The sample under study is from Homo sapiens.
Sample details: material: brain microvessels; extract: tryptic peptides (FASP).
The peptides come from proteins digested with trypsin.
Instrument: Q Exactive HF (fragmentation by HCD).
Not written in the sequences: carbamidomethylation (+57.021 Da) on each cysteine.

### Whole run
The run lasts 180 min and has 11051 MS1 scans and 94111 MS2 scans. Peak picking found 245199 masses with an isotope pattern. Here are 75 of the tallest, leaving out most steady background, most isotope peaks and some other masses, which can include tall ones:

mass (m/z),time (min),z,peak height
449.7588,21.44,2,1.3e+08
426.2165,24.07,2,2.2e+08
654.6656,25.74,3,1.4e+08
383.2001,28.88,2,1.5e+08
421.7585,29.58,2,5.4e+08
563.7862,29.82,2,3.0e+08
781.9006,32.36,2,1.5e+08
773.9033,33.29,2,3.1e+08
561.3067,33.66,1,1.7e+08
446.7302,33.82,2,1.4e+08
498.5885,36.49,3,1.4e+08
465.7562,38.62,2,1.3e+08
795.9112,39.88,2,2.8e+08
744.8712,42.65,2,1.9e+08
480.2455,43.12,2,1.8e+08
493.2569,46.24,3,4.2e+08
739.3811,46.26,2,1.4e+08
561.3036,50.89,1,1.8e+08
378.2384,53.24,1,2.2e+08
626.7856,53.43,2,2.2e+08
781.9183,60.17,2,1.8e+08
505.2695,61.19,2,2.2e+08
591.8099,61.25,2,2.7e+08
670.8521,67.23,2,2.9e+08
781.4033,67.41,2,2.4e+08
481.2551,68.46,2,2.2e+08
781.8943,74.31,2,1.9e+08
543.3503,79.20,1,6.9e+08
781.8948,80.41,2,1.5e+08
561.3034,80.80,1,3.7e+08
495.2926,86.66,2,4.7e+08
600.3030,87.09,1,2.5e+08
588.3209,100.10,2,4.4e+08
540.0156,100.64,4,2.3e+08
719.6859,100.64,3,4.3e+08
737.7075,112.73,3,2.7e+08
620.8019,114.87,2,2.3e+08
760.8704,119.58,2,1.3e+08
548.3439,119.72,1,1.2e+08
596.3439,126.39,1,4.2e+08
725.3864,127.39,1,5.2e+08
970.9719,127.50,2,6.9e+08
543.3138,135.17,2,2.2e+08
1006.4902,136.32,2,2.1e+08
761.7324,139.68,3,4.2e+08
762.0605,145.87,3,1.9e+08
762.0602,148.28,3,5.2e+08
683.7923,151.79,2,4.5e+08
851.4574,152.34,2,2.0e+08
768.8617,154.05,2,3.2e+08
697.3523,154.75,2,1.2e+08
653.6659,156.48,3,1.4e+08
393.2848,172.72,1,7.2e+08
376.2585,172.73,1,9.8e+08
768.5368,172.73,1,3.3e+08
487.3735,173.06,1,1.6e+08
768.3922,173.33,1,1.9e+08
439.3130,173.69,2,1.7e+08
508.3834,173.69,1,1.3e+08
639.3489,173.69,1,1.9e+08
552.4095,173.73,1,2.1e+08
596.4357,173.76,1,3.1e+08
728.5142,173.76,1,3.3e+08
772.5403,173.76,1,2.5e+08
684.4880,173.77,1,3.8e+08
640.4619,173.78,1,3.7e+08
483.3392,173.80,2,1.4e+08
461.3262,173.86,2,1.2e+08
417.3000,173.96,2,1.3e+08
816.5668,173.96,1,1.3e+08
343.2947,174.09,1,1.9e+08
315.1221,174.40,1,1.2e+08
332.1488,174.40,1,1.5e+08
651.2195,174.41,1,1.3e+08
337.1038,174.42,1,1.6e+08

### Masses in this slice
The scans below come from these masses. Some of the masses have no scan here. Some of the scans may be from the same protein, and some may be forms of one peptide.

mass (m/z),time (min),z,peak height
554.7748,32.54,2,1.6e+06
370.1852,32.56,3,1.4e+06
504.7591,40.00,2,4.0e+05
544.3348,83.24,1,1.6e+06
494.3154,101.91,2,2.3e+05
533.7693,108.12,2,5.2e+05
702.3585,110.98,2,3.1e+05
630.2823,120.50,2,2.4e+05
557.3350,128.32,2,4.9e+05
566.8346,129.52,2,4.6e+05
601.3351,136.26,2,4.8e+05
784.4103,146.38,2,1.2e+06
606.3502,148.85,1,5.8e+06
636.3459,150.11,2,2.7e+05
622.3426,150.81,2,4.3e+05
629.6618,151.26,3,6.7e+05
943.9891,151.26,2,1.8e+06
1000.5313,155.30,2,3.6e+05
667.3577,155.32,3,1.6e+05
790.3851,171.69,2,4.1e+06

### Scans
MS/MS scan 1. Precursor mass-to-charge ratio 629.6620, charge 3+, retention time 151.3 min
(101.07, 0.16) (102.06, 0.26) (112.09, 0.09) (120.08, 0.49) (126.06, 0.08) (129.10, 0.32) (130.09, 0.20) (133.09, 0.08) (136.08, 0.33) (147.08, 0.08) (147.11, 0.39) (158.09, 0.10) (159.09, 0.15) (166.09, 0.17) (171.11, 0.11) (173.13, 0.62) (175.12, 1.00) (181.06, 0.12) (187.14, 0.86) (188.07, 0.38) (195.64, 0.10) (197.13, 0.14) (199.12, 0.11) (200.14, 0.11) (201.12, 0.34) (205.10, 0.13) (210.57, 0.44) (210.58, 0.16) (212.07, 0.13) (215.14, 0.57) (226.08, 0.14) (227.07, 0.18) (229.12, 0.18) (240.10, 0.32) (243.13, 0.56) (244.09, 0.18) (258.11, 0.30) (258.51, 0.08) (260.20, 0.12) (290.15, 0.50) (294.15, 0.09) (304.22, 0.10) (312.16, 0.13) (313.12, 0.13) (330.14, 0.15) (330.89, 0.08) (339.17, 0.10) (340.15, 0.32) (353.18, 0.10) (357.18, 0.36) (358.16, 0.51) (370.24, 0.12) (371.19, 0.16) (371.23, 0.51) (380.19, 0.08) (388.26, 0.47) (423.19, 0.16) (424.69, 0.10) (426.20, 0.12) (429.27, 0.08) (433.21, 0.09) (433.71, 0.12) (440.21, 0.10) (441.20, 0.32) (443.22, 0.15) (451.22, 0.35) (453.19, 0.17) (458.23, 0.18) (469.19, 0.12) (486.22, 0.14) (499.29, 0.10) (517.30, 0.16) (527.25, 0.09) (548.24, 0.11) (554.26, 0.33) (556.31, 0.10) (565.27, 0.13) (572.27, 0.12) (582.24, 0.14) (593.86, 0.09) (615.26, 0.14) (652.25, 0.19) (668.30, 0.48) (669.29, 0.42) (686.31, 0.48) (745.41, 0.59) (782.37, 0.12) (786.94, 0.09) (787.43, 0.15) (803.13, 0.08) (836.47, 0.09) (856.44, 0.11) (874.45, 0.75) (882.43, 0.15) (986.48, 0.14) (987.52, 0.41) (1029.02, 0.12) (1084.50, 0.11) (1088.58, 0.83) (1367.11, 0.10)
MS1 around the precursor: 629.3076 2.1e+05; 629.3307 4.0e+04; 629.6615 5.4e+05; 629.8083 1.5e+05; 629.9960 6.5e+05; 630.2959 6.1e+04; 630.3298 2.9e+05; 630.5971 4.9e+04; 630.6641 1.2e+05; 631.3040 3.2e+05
Labelled peaks:
147.11  y1
260.20  y2
388.26  y3
517.30  y4
745.41  y6
874.45  y7
1088.58  y9
244.09  b2
357.18  b3
458.23  b4
572.27  b5
686.31  b6
129.10  y1-H2O
130.09  y1-NH3
370.24  y3-H2O
371.23  y3-NH3
499.29  y4-H2O
856.44  y7-H2O
226.08  b2-H2O
227.07  b2-NH3
339.17  b3-H2O
340.15  b3-NH3
440.21  b4-H2O
441.20  b4-NH3
554.26  b5-H2O
668.30  b6-H2O
669.29  b6-NH3
782.37  b7-NH3
882.43  b8-H2O
101.07  a1
330.14  int. TNN
353.18  int. LEQ-H2O
358.16  int. LED
371.19  int. LEQ
443.22  int. LTNN
486.22  int. DLEQ
102.06  Imm-E
Interpretation: QDLTNNITLEDLEQLK (prob. 99%)
Protein: Astrocytic phosphoprotein PEA-15 (PEA15, Q15121)

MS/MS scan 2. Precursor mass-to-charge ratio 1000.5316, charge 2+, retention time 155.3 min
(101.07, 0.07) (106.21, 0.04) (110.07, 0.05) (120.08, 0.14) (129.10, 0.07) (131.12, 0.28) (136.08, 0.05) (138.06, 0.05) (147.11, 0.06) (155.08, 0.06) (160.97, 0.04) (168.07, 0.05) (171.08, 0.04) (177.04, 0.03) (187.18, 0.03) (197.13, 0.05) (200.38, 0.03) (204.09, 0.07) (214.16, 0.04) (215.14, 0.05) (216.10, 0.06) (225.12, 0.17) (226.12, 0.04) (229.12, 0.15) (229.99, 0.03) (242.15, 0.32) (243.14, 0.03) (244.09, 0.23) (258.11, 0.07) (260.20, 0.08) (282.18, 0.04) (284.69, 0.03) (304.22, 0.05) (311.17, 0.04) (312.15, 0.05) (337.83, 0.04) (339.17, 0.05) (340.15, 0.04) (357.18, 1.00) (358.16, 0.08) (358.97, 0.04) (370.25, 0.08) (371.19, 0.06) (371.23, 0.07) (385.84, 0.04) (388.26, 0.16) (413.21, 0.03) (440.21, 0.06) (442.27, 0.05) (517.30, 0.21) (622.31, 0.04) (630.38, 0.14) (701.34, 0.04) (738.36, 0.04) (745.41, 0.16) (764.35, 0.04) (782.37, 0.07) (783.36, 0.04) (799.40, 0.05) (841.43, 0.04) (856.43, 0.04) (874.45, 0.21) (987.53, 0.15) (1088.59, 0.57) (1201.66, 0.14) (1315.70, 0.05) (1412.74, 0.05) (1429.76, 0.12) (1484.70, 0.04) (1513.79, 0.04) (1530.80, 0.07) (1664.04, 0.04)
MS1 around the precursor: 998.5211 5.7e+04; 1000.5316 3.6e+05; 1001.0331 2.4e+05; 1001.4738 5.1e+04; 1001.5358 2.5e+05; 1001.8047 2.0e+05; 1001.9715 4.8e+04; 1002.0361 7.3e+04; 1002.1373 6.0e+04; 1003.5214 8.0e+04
Compared with scan 1, the neutral mass is about 113.08 Da heavier. The peaks in common include that scan's y1, y2, y3, y4, y6, y7 and y9. Moved by the same mass: that scan's b2 to 357.18 (b3 here), b6 to 799.40 (b7 here).
Labelled peaks:
147.11  y1
260.20  y2
388.26  y3
517.30  y4
630.38  y5
745.41  y6
874.45  y7
987.53  y8
1088.59  y9
1201.66  y10
1315.70  y11
1429.76  y12
1530.80  y13
242.15  b2
357.18  b3
799.40  b7
129.10  y1-H2O
370.25  y3-H2O
371.23  y3-NH3
856.43  y7-H2O
1513.79  y13-NH3
225.12  b2-NH3
339.17  b3-H2O
340.15  b3-NH3
782.37  b7-NH3
214.16  a2
197.13  int. LT-H2O
215.14  int. LT
216.10  int. TN
229.12  int. DL
243.14  int. LE
244.09  int. QD
258.11  int. EQ
358.16  int. LED
371.19  int. LEQ
442.27  int. NITL
101.07  Imm-Q
Interpretation: LQDLTNNITLEDLEQLK (prob. 99%)
Protein: Astrocytic phosphoprotein PEA-15 (PEA15, Q15121)

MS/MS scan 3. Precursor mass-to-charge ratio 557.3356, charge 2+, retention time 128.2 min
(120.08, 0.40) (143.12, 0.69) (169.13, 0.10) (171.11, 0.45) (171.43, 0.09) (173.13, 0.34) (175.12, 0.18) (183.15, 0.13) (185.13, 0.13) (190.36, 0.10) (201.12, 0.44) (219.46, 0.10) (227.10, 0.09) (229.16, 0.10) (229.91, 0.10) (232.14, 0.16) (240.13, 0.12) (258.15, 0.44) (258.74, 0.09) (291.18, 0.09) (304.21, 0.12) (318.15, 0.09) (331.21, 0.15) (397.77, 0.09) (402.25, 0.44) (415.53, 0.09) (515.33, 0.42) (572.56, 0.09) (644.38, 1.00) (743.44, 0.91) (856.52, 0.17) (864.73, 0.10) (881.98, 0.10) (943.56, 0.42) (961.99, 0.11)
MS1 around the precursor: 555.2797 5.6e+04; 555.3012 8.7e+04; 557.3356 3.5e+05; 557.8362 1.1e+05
Labelled peaks:
175.12  y1
232.14  y2
331.21  y3
402.25  y4
515.33  y5
644.38  y6
743.44  y7
856.52  y8
943.56  y9
171.11  b2
258.15  b3
240.13  b3-H2O
143.12  a2
173.13  int. LS-CO
185.13  int. LA
201.12  int. LS
Interpretation: GLSLVELAVGR (prob. 99%)
Protein: Dual specificity mitogen-activated protein kinase kinase 2 (MAP2K2, P36507)

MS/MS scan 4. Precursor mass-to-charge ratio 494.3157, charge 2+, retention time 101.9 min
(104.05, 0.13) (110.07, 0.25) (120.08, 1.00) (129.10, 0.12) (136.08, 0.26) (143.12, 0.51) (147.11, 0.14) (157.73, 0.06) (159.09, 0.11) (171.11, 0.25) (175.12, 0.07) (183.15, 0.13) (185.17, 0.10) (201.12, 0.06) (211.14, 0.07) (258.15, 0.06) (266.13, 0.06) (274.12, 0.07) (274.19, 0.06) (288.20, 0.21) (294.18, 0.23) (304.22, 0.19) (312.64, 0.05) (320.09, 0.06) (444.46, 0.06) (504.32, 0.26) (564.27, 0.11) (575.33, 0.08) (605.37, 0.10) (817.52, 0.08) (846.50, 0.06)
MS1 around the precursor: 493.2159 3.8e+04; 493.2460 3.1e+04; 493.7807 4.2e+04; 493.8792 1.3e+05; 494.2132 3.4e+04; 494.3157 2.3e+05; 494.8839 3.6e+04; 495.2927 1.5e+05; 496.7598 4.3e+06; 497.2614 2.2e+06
Labelled peaks:
147.11  y1
294.18  y2
504.32  y4
605.37  y5
817.52  y7
171.11  b2
129.10  y1-H2O
143.12  a2
183.15  int. PL-CO
211.14  int. PL
120.08  Imm-F
Interpretation: AVVLTPLFK (prob. 99%)
Protein: N-terminal kinase-like protein (SCYL1, Q96KG9)

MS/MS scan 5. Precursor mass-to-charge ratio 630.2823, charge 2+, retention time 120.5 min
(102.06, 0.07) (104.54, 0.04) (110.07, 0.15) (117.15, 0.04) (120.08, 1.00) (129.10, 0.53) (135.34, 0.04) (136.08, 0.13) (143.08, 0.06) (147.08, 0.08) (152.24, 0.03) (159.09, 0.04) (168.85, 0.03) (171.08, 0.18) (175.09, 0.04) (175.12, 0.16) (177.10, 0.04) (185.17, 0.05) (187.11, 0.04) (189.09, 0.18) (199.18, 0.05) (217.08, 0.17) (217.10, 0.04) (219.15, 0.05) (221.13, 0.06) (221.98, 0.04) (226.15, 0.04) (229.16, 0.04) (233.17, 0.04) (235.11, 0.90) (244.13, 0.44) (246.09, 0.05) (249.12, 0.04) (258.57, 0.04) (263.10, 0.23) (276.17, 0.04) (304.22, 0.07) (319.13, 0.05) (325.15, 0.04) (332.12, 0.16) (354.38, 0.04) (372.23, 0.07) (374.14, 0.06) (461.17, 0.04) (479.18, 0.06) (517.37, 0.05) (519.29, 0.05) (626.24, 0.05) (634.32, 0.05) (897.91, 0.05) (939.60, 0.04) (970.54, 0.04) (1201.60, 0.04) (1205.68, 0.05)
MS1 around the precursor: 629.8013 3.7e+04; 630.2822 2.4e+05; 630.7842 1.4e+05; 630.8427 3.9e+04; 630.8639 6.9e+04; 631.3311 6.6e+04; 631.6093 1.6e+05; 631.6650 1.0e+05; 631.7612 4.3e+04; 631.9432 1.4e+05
Labelled peaks:
147.08  y1
244.13  y2
372.23  y3
519.29  y4
634.32  y5
263.10  b2
479.18  b4
626.24  b5
332.12  b3-H2O
461.17  b4-H2O
235.11  a2
189.09  int. SE-CO
217.08  int. SE
226.15  int. KP
276.17  int. FK
102.06  Imm-E
120.08  Imm-F
Interpretation: DFSEFDFKPQ (prob. 99%)
Protein: Ubiquitin conjugation factor E4 A (UBE4A, Q14139)

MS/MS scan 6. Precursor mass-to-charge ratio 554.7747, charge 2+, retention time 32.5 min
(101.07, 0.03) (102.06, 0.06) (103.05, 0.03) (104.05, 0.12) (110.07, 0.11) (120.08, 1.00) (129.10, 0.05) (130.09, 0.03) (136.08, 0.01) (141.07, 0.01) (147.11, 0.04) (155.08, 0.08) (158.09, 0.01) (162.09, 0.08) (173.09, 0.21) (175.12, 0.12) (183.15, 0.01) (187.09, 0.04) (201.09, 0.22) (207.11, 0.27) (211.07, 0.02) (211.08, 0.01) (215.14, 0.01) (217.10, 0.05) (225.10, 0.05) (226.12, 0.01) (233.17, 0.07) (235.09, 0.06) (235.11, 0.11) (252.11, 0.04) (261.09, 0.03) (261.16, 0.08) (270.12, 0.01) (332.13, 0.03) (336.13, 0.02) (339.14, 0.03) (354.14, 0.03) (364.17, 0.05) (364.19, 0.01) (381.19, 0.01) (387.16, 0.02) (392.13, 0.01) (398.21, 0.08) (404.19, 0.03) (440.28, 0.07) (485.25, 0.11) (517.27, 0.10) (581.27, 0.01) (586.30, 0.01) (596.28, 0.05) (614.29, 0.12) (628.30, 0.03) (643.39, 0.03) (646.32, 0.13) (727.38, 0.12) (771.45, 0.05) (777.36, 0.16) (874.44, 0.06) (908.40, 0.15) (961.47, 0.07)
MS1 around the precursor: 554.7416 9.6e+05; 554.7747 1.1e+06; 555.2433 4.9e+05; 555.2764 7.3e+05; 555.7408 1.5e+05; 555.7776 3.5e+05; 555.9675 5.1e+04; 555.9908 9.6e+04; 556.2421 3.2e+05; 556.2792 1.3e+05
Labelled peaks:
147.11  y1
261.16  y2
398.21  y3
485.25  y4
614.29  y5
727.38  y6
364.19  y6++
874.44  y7
961.47  y8
235.11  b2
129.10  y1-H2O
130.09  y1-NH3
381.19  y3-NH3
596.28  y5-H2O
217.10  b2-H2O
364.17  b3-H2O
207.11  a2
225.10  int. SH
252.11  int. HN
336.13  int. ESH-H2O
339.14  int. SHN
354.14  int. ESH
102.06  Imm-E
110.07  Imm-H
120.08  Imm-F
Interpretation: FSFLESHNK (prob. 99%)
Protein: Astrocytic phosphoprotein PEA-15 (PEA15, Q15121)

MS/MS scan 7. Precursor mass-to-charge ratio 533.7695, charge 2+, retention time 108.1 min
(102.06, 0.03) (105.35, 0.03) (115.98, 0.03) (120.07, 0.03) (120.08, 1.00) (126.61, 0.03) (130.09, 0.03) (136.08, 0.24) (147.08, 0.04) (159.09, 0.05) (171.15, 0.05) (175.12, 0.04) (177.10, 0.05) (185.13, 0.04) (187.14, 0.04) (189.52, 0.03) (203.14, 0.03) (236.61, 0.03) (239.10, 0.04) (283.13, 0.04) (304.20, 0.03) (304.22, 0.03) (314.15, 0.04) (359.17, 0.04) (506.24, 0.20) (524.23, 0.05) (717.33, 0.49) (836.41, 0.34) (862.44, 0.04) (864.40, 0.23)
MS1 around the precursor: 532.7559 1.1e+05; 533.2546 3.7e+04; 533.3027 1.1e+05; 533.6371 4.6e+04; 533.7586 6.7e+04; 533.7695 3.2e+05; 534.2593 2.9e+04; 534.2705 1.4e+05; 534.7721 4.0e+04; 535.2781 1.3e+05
Labelled peaks:
203.14  y2
359.17  b3
506.24  b4
717.33  b6
864.40  b7
185.13  y2-H2O
836.41  a7
120.08  Imm-F
Interpretation: RDSFPNFLA (prob. 95%)
Protein: NADH dehydrogenase [ubiquinone] 1 beta subcomplex subunit 7 (NDUFB7, P17568)

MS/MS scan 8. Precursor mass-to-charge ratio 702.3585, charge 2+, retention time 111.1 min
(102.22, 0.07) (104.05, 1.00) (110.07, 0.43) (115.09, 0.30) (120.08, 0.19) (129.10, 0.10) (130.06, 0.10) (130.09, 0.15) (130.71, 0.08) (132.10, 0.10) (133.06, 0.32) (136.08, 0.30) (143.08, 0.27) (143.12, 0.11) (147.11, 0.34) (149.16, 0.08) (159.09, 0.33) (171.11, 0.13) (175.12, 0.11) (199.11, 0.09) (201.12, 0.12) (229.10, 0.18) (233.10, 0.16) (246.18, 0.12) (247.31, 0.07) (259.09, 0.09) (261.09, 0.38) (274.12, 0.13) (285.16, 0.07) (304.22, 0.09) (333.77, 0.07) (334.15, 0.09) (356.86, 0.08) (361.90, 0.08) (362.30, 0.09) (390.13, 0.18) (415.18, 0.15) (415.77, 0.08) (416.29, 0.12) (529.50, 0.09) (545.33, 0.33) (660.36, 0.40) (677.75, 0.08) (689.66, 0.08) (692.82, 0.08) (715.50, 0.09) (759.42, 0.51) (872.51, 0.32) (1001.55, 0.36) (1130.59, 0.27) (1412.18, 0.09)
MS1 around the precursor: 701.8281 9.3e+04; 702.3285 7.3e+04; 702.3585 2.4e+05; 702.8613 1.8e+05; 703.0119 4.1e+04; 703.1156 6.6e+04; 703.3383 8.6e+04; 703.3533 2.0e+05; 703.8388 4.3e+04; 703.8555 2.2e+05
Labelled peaks:
147.11  y1
246.18  y2
416.29  y4
545.33  y5
660.36  y6
759.42  y7
872.51  y8
1001.55  y9
1130.59  y10
143.08  b2
274.12  b3
129.10  y1-H2O
130.09  y1-NH3
115.09  a2
143.12  int. GL-CO
171.11  int. GL
233.10  int. ME-CO
259.09  int. EE
261.09  int. ME
390.13  int. MEE
415.18  int. DEGL
104.05  Imm-M
Interpretation: AAMEELVDEGLVK (prob. 99%)
Protein: Aldo-keto reductase family 1 member B1 (AKR1B1, P15121)

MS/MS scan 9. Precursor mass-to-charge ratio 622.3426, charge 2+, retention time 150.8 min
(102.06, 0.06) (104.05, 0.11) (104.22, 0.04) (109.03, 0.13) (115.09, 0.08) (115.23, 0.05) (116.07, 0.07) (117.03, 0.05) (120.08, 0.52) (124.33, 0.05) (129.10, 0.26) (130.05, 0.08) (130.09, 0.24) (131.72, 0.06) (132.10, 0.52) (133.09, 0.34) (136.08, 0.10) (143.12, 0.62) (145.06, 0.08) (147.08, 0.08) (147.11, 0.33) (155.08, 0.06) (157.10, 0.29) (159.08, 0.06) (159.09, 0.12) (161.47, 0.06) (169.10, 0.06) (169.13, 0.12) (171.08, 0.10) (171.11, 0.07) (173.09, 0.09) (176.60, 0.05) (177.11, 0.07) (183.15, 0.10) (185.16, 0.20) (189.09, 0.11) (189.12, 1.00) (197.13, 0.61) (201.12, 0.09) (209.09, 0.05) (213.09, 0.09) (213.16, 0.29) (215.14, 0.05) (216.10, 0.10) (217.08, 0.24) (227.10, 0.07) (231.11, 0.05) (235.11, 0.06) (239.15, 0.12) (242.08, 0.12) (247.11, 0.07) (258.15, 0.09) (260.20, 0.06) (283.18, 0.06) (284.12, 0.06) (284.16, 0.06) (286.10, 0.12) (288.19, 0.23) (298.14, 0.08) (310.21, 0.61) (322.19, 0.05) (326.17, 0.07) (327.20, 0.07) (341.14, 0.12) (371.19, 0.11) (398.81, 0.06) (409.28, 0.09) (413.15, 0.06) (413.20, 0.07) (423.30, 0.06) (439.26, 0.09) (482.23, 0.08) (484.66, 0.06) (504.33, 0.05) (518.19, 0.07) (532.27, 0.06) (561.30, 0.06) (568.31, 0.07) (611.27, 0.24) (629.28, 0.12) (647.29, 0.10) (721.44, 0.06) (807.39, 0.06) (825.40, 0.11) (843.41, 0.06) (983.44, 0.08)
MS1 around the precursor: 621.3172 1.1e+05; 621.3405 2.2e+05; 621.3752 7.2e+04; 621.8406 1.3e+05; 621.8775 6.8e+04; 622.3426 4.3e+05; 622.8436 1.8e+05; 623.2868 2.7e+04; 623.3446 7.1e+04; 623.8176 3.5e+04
Labelled peaks:
132.10  y1
189.12  y2
288.19  y3
217.08  b2
647.29  b6
843.41  b8
171.11  y2-H2O
286.10  b3-H2O
629.28  b6-H2O
825.40  b8-H2O
102.06  a1
189.09  a2
310.21  int. PVI
326.17  int. EPV
409.28  int. PVIV
439.26  int. EPVI
Interpretation: ESSLTEPVIVGL (prob. 99%)
Protein: Serine/threonine-protein phosphatase 2A 56 kDa regulatory subunit delta isoform (PPP2R5D, Q14738)

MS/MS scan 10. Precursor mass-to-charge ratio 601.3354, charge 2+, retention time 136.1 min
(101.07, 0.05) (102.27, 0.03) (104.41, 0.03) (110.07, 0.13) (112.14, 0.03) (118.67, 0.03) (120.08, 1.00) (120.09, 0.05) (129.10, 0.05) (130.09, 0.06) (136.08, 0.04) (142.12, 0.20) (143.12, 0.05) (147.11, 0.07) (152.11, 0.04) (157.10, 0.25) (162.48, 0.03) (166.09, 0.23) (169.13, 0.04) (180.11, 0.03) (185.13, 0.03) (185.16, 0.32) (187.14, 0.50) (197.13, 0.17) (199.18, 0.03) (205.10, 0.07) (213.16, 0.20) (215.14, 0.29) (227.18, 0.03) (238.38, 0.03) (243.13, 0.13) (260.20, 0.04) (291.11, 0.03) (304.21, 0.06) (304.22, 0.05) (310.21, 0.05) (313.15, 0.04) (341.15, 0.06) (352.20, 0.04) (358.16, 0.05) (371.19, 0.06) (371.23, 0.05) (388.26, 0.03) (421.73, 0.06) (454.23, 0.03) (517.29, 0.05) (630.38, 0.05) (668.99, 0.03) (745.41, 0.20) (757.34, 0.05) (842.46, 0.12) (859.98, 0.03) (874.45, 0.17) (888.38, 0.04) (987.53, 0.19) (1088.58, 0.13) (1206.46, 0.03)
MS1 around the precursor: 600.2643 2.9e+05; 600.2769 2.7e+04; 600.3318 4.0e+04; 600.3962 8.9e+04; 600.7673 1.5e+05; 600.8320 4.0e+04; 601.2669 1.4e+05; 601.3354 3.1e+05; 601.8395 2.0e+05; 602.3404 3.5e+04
Against scan 1, this peptide measures about 685.31 Da lighter. The peaks in common include that scan's y1, y2, y3, y4, y6, y7 and y9.
Labelled peaks:
147.11  y1
260.20  y2
388.26  y3
517.29  y4
630.38  y5
745.41  y6
874.45  y7
987.53  y8
1088.58  y9
215.14  b2
129.10  y1-H2O
130.09  y1-NH3
371.23  y3-NH3
197.13  b2-H2O
310.21  b3-H2O
187.14  a2
358.16  int. LED
371.19  int. LEQ
101.07  Imm-Q
Interpretation: ITLEDLEQLK (prob. 99%)
Protein: Astrocytic phosphoprotein PEA-15 (PEA15, Q15121)

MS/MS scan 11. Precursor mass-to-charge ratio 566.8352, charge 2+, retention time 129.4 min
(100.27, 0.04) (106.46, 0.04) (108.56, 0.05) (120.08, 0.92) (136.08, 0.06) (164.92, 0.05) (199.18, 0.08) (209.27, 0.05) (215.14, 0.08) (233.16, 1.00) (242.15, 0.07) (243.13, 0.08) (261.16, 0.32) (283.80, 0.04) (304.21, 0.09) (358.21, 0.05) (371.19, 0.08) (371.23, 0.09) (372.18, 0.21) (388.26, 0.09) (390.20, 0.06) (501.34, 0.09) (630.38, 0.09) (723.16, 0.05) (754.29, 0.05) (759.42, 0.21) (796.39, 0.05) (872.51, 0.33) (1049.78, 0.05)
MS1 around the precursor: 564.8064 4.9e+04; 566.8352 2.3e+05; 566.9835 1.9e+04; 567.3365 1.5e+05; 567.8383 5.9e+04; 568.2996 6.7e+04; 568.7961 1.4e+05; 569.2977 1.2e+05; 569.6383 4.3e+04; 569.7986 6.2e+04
Labelled peaks:
388.26  y3
501.34  y4
630.38  y5
759.42  y6
872.51  y7
261.16  b2
371.23  y3-NH3
233.16  a2
215.14  int. LE-CO
242.15  int. IQ
243.13  int. LE
371.19  int. EIQ
372.18  int. LEE
390.20  int. FLE
120.08  Imm-F
Interpretation: LFLEEIQIK (prob. 99%)
Protein: N-terminal kinase-like protein (SCYL1, Q96KG9)

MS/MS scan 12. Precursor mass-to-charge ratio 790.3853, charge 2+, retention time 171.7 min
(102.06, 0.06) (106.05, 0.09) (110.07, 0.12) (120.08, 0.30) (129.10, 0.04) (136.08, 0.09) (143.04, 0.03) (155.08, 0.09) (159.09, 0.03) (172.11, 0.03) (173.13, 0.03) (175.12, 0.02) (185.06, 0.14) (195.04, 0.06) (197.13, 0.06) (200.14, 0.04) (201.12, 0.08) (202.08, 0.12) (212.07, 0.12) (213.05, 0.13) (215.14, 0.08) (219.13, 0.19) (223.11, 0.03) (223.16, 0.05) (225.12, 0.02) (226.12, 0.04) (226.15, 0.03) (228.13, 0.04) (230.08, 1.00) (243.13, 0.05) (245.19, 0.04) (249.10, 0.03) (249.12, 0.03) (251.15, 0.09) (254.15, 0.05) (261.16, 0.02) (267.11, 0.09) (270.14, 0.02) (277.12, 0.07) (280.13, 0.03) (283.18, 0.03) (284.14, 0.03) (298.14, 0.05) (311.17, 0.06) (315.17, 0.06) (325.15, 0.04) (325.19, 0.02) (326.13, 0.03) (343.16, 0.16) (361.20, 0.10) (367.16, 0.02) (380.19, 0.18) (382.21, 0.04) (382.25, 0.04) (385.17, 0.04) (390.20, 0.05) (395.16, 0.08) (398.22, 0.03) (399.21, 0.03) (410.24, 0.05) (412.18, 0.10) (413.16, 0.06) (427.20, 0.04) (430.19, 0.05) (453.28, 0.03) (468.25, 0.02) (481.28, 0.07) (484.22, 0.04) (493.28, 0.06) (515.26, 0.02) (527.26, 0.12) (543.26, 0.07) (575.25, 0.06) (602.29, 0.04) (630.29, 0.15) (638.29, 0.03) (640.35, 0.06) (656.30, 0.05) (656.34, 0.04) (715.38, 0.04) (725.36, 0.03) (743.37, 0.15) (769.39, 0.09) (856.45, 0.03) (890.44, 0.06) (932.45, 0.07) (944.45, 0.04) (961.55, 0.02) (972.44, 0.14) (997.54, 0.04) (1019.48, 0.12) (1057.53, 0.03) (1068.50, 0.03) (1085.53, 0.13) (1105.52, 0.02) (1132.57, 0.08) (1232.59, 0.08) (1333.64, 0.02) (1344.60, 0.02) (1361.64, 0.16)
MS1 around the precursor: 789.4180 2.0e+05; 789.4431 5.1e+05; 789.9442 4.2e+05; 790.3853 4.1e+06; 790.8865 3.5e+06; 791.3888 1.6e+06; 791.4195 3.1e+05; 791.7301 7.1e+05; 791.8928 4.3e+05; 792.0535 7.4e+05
Labelled peaks:
106.05  y1
219.13  y2
230.08  b2
343.16  b3
430.19  b4
972.44  b8
1085.53  b9
1232.59  b10
1361.64  b11
201.12  y2-H2O
1132.57  y9-H2O
212.07  b2-H2O
213.05  b2-NH3
325.15  b3-H2O
326.13  b3-NH3
412.18  b4-H2O
413.16  b4-NH3
575.25  b5-H2O
1068.50  b9-NH3
1344.60  b11-NH3
202.08  a2
315.17  a3
944.45  a8
1057.53  a9
1333.64  a11
200.14  int. NL-CO
215.14  int. IE-CO
223.16  int. HI-CO
225.12  int. IE-H2O
228.13  int. NL
243.13  int. IE
249.10  int. EH-H2O
249.12  int. FE-CO
251.15  int. HI
261.16  int. IF
267.11  int. EH
277.12  int. FE
380.19  int. IEH
390.20  int. IFE
398.22  int. HIF
493.28  int. IEHI
527.26  int. EHIF
543.26  int. YIEH
102.06  Imm-E
110.07  Imm-H
120.08  Imm-F
136.08  Imm-Y
Interpretation: DNLSYIEHIFEIS (prob. 99%)
Protein: Astrocytic phosphoprotein PEA-15 (PEA15, Q15121)

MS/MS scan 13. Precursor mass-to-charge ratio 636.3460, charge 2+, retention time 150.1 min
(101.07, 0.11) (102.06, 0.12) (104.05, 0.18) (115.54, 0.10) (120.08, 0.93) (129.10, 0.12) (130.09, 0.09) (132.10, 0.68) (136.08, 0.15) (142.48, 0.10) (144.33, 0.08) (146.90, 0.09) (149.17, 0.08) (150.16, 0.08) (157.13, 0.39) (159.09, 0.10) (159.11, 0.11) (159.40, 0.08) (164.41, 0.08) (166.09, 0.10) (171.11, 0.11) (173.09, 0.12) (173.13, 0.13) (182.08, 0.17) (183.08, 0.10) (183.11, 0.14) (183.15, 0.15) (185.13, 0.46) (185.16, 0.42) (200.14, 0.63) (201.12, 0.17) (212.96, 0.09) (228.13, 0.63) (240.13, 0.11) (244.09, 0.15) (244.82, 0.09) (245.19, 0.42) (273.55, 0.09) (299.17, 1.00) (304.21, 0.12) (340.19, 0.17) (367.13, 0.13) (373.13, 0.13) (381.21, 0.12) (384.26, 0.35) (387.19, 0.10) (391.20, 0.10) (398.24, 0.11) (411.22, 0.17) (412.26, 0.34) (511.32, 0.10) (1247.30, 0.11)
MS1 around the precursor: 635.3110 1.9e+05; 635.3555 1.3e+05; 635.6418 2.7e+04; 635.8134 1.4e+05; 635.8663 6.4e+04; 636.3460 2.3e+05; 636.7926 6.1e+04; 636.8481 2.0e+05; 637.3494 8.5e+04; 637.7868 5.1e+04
Labelled peaks:
132.10  y1
245.19  y2
185.13  b2
299.17  b3
412.26  b4
511.32  b5
157.13  a2
384.26  a4
373.13  int. DQE
387.19  int. EGSL
101.07  Imm-Q
102.06  Imm-E
Interpretation: ALNIVDQEGSLL (prob. 99%)
Protein: SURP and G-patch domain-containing protein 2 (SUGP2, Q8IX01)

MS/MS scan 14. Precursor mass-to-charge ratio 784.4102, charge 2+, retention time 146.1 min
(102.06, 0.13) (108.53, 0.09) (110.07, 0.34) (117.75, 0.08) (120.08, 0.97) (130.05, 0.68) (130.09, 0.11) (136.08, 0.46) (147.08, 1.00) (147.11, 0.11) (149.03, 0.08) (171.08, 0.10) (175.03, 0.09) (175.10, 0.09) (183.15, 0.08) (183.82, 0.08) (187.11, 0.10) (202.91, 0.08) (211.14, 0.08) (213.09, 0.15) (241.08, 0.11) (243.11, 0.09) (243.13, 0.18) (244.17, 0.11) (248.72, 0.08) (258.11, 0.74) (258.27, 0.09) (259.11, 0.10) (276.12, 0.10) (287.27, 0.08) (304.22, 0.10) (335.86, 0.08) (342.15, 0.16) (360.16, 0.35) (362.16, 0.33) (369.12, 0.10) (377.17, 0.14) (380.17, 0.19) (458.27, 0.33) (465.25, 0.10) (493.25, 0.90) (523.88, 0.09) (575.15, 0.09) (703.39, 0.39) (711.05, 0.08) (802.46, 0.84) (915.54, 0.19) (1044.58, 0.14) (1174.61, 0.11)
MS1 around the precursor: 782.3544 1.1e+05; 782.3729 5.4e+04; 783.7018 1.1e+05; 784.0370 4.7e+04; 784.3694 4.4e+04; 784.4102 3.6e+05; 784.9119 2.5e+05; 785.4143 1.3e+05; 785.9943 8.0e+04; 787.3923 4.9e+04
Labelled peaks:
147.08  y1
276.12  y2
377.17  y3
380.17  b3
493.25  b4
703.39  b6
802.46  b7
915.54  b8
458.27  b8++
1044.58  b9
130.05  y1-NH3
258.11  y2-H2O
362.16  b3-H2O
465.25  a4
183.15  int. LP-CO
211.14  int. LP
243.11  int. NQ
243.13  int. IE
102.06  Imm-E
110.07  Imm-H
120.08  Imm-F
Interpretation: HNQLPLVIEFTEQ (prob. 99%)
Protein: Protein disulfide-isomerase (P4HB, P07237)

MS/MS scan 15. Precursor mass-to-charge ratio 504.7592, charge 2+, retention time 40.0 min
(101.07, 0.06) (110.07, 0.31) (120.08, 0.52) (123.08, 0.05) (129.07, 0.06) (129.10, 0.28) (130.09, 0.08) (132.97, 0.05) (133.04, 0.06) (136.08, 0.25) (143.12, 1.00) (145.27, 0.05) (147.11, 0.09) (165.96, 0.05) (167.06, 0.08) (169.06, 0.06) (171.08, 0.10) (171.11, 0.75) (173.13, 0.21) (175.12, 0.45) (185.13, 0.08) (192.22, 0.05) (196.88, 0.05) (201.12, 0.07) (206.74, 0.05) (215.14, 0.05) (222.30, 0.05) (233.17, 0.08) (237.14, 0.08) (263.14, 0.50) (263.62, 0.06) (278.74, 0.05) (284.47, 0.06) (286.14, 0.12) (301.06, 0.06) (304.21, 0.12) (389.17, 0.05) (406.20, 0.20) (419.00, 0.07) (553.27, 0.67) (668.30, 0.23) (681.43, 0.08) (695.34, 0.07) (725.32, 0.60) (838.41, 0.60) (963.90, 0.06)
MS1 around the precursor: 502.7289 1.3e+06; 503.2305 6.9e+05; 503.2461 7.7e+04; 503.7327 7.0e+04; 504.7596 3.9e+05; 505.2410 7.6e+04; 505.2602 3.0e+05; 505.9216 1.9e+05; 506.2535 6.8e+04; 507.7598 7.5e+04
Labelled peaks:
175.12  y1
406.20  y4
553.27  y5
668.30  y6
725.32  y7
838.41  y8
171.11  b2
389.17  y4-NH3
143.12  a2
286.14  int. LGD
120.08  Imm-F
Interpretation: AVLGDFGSSR (prob. 99%)
Protein: SURP and G-patch domain-containing protein 2 (SUGP2, Q8IX01)

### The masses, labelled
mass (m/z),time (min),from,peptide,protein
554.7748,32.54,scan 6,FSFLESHNK,PEA15
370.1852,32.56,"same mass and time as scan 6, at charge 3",FSFLESHNK,PEA15
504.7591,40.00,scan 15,AVLGDFGSSR,SUGP2
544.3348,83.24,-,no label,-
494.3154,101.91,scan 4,AVVLTPLFK,SCYL1
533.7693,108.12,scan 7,RDSFPNFLA,NDUFB7
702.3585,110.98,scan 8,AAMEELVDEGLVK,AKR1B1
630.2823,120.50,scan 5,DFSEFDFKPQ,UBE4A
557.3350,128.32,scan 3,GLSLVELAVGR,MAP2K2
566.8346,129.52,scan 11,LFLEEIQIK,SCYL1
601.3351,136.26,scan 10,ITLEDLEQLK,PEA15
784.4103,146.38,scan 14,HNQLPLVIEFTEQ,P4HB
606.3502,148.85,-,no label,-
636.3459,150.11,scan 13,ALNIVDQEGSLL,SUGP2
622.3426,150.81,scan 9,ESSLTEPVIVGL,PPP2R5D
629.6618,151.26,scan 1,QDLTNNITLEDLEQLK,PEA15
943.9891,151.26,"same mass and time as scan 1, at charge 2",QDLTNNITLEDLEQLK,PEA15
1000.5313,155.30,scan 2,LQDLTNNITLEDLEQLK,PEA15
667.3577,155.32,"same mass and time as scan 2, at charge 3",LQDLTNNITLEDLEQLK,PEA15
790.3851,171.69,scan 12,DNLSYIEHIFEIS,PEA15

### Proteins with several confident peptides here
- Scans 1, 2, 6, 10 and 12: 5 peptides of Astrocytic phosphoprotein PEA-15 (PEA15, Q15121). These scans cover residues 8-24, 46-54 and 58-70 of its 130 residues.
- Scans 4 and 11: 2 peptides of N-terminal kinase-like protein (SCYL1, Q96KG9). These scans cover residues 277-285 and 328-336 of its 808 residues.
- Scans 13 and 15: 2 peptides of SURP and G-patch domain-containing protein 2 (SUGP2, Q8IX01). These scans cover residues 168-177 and 215-226 of its 1082 residues.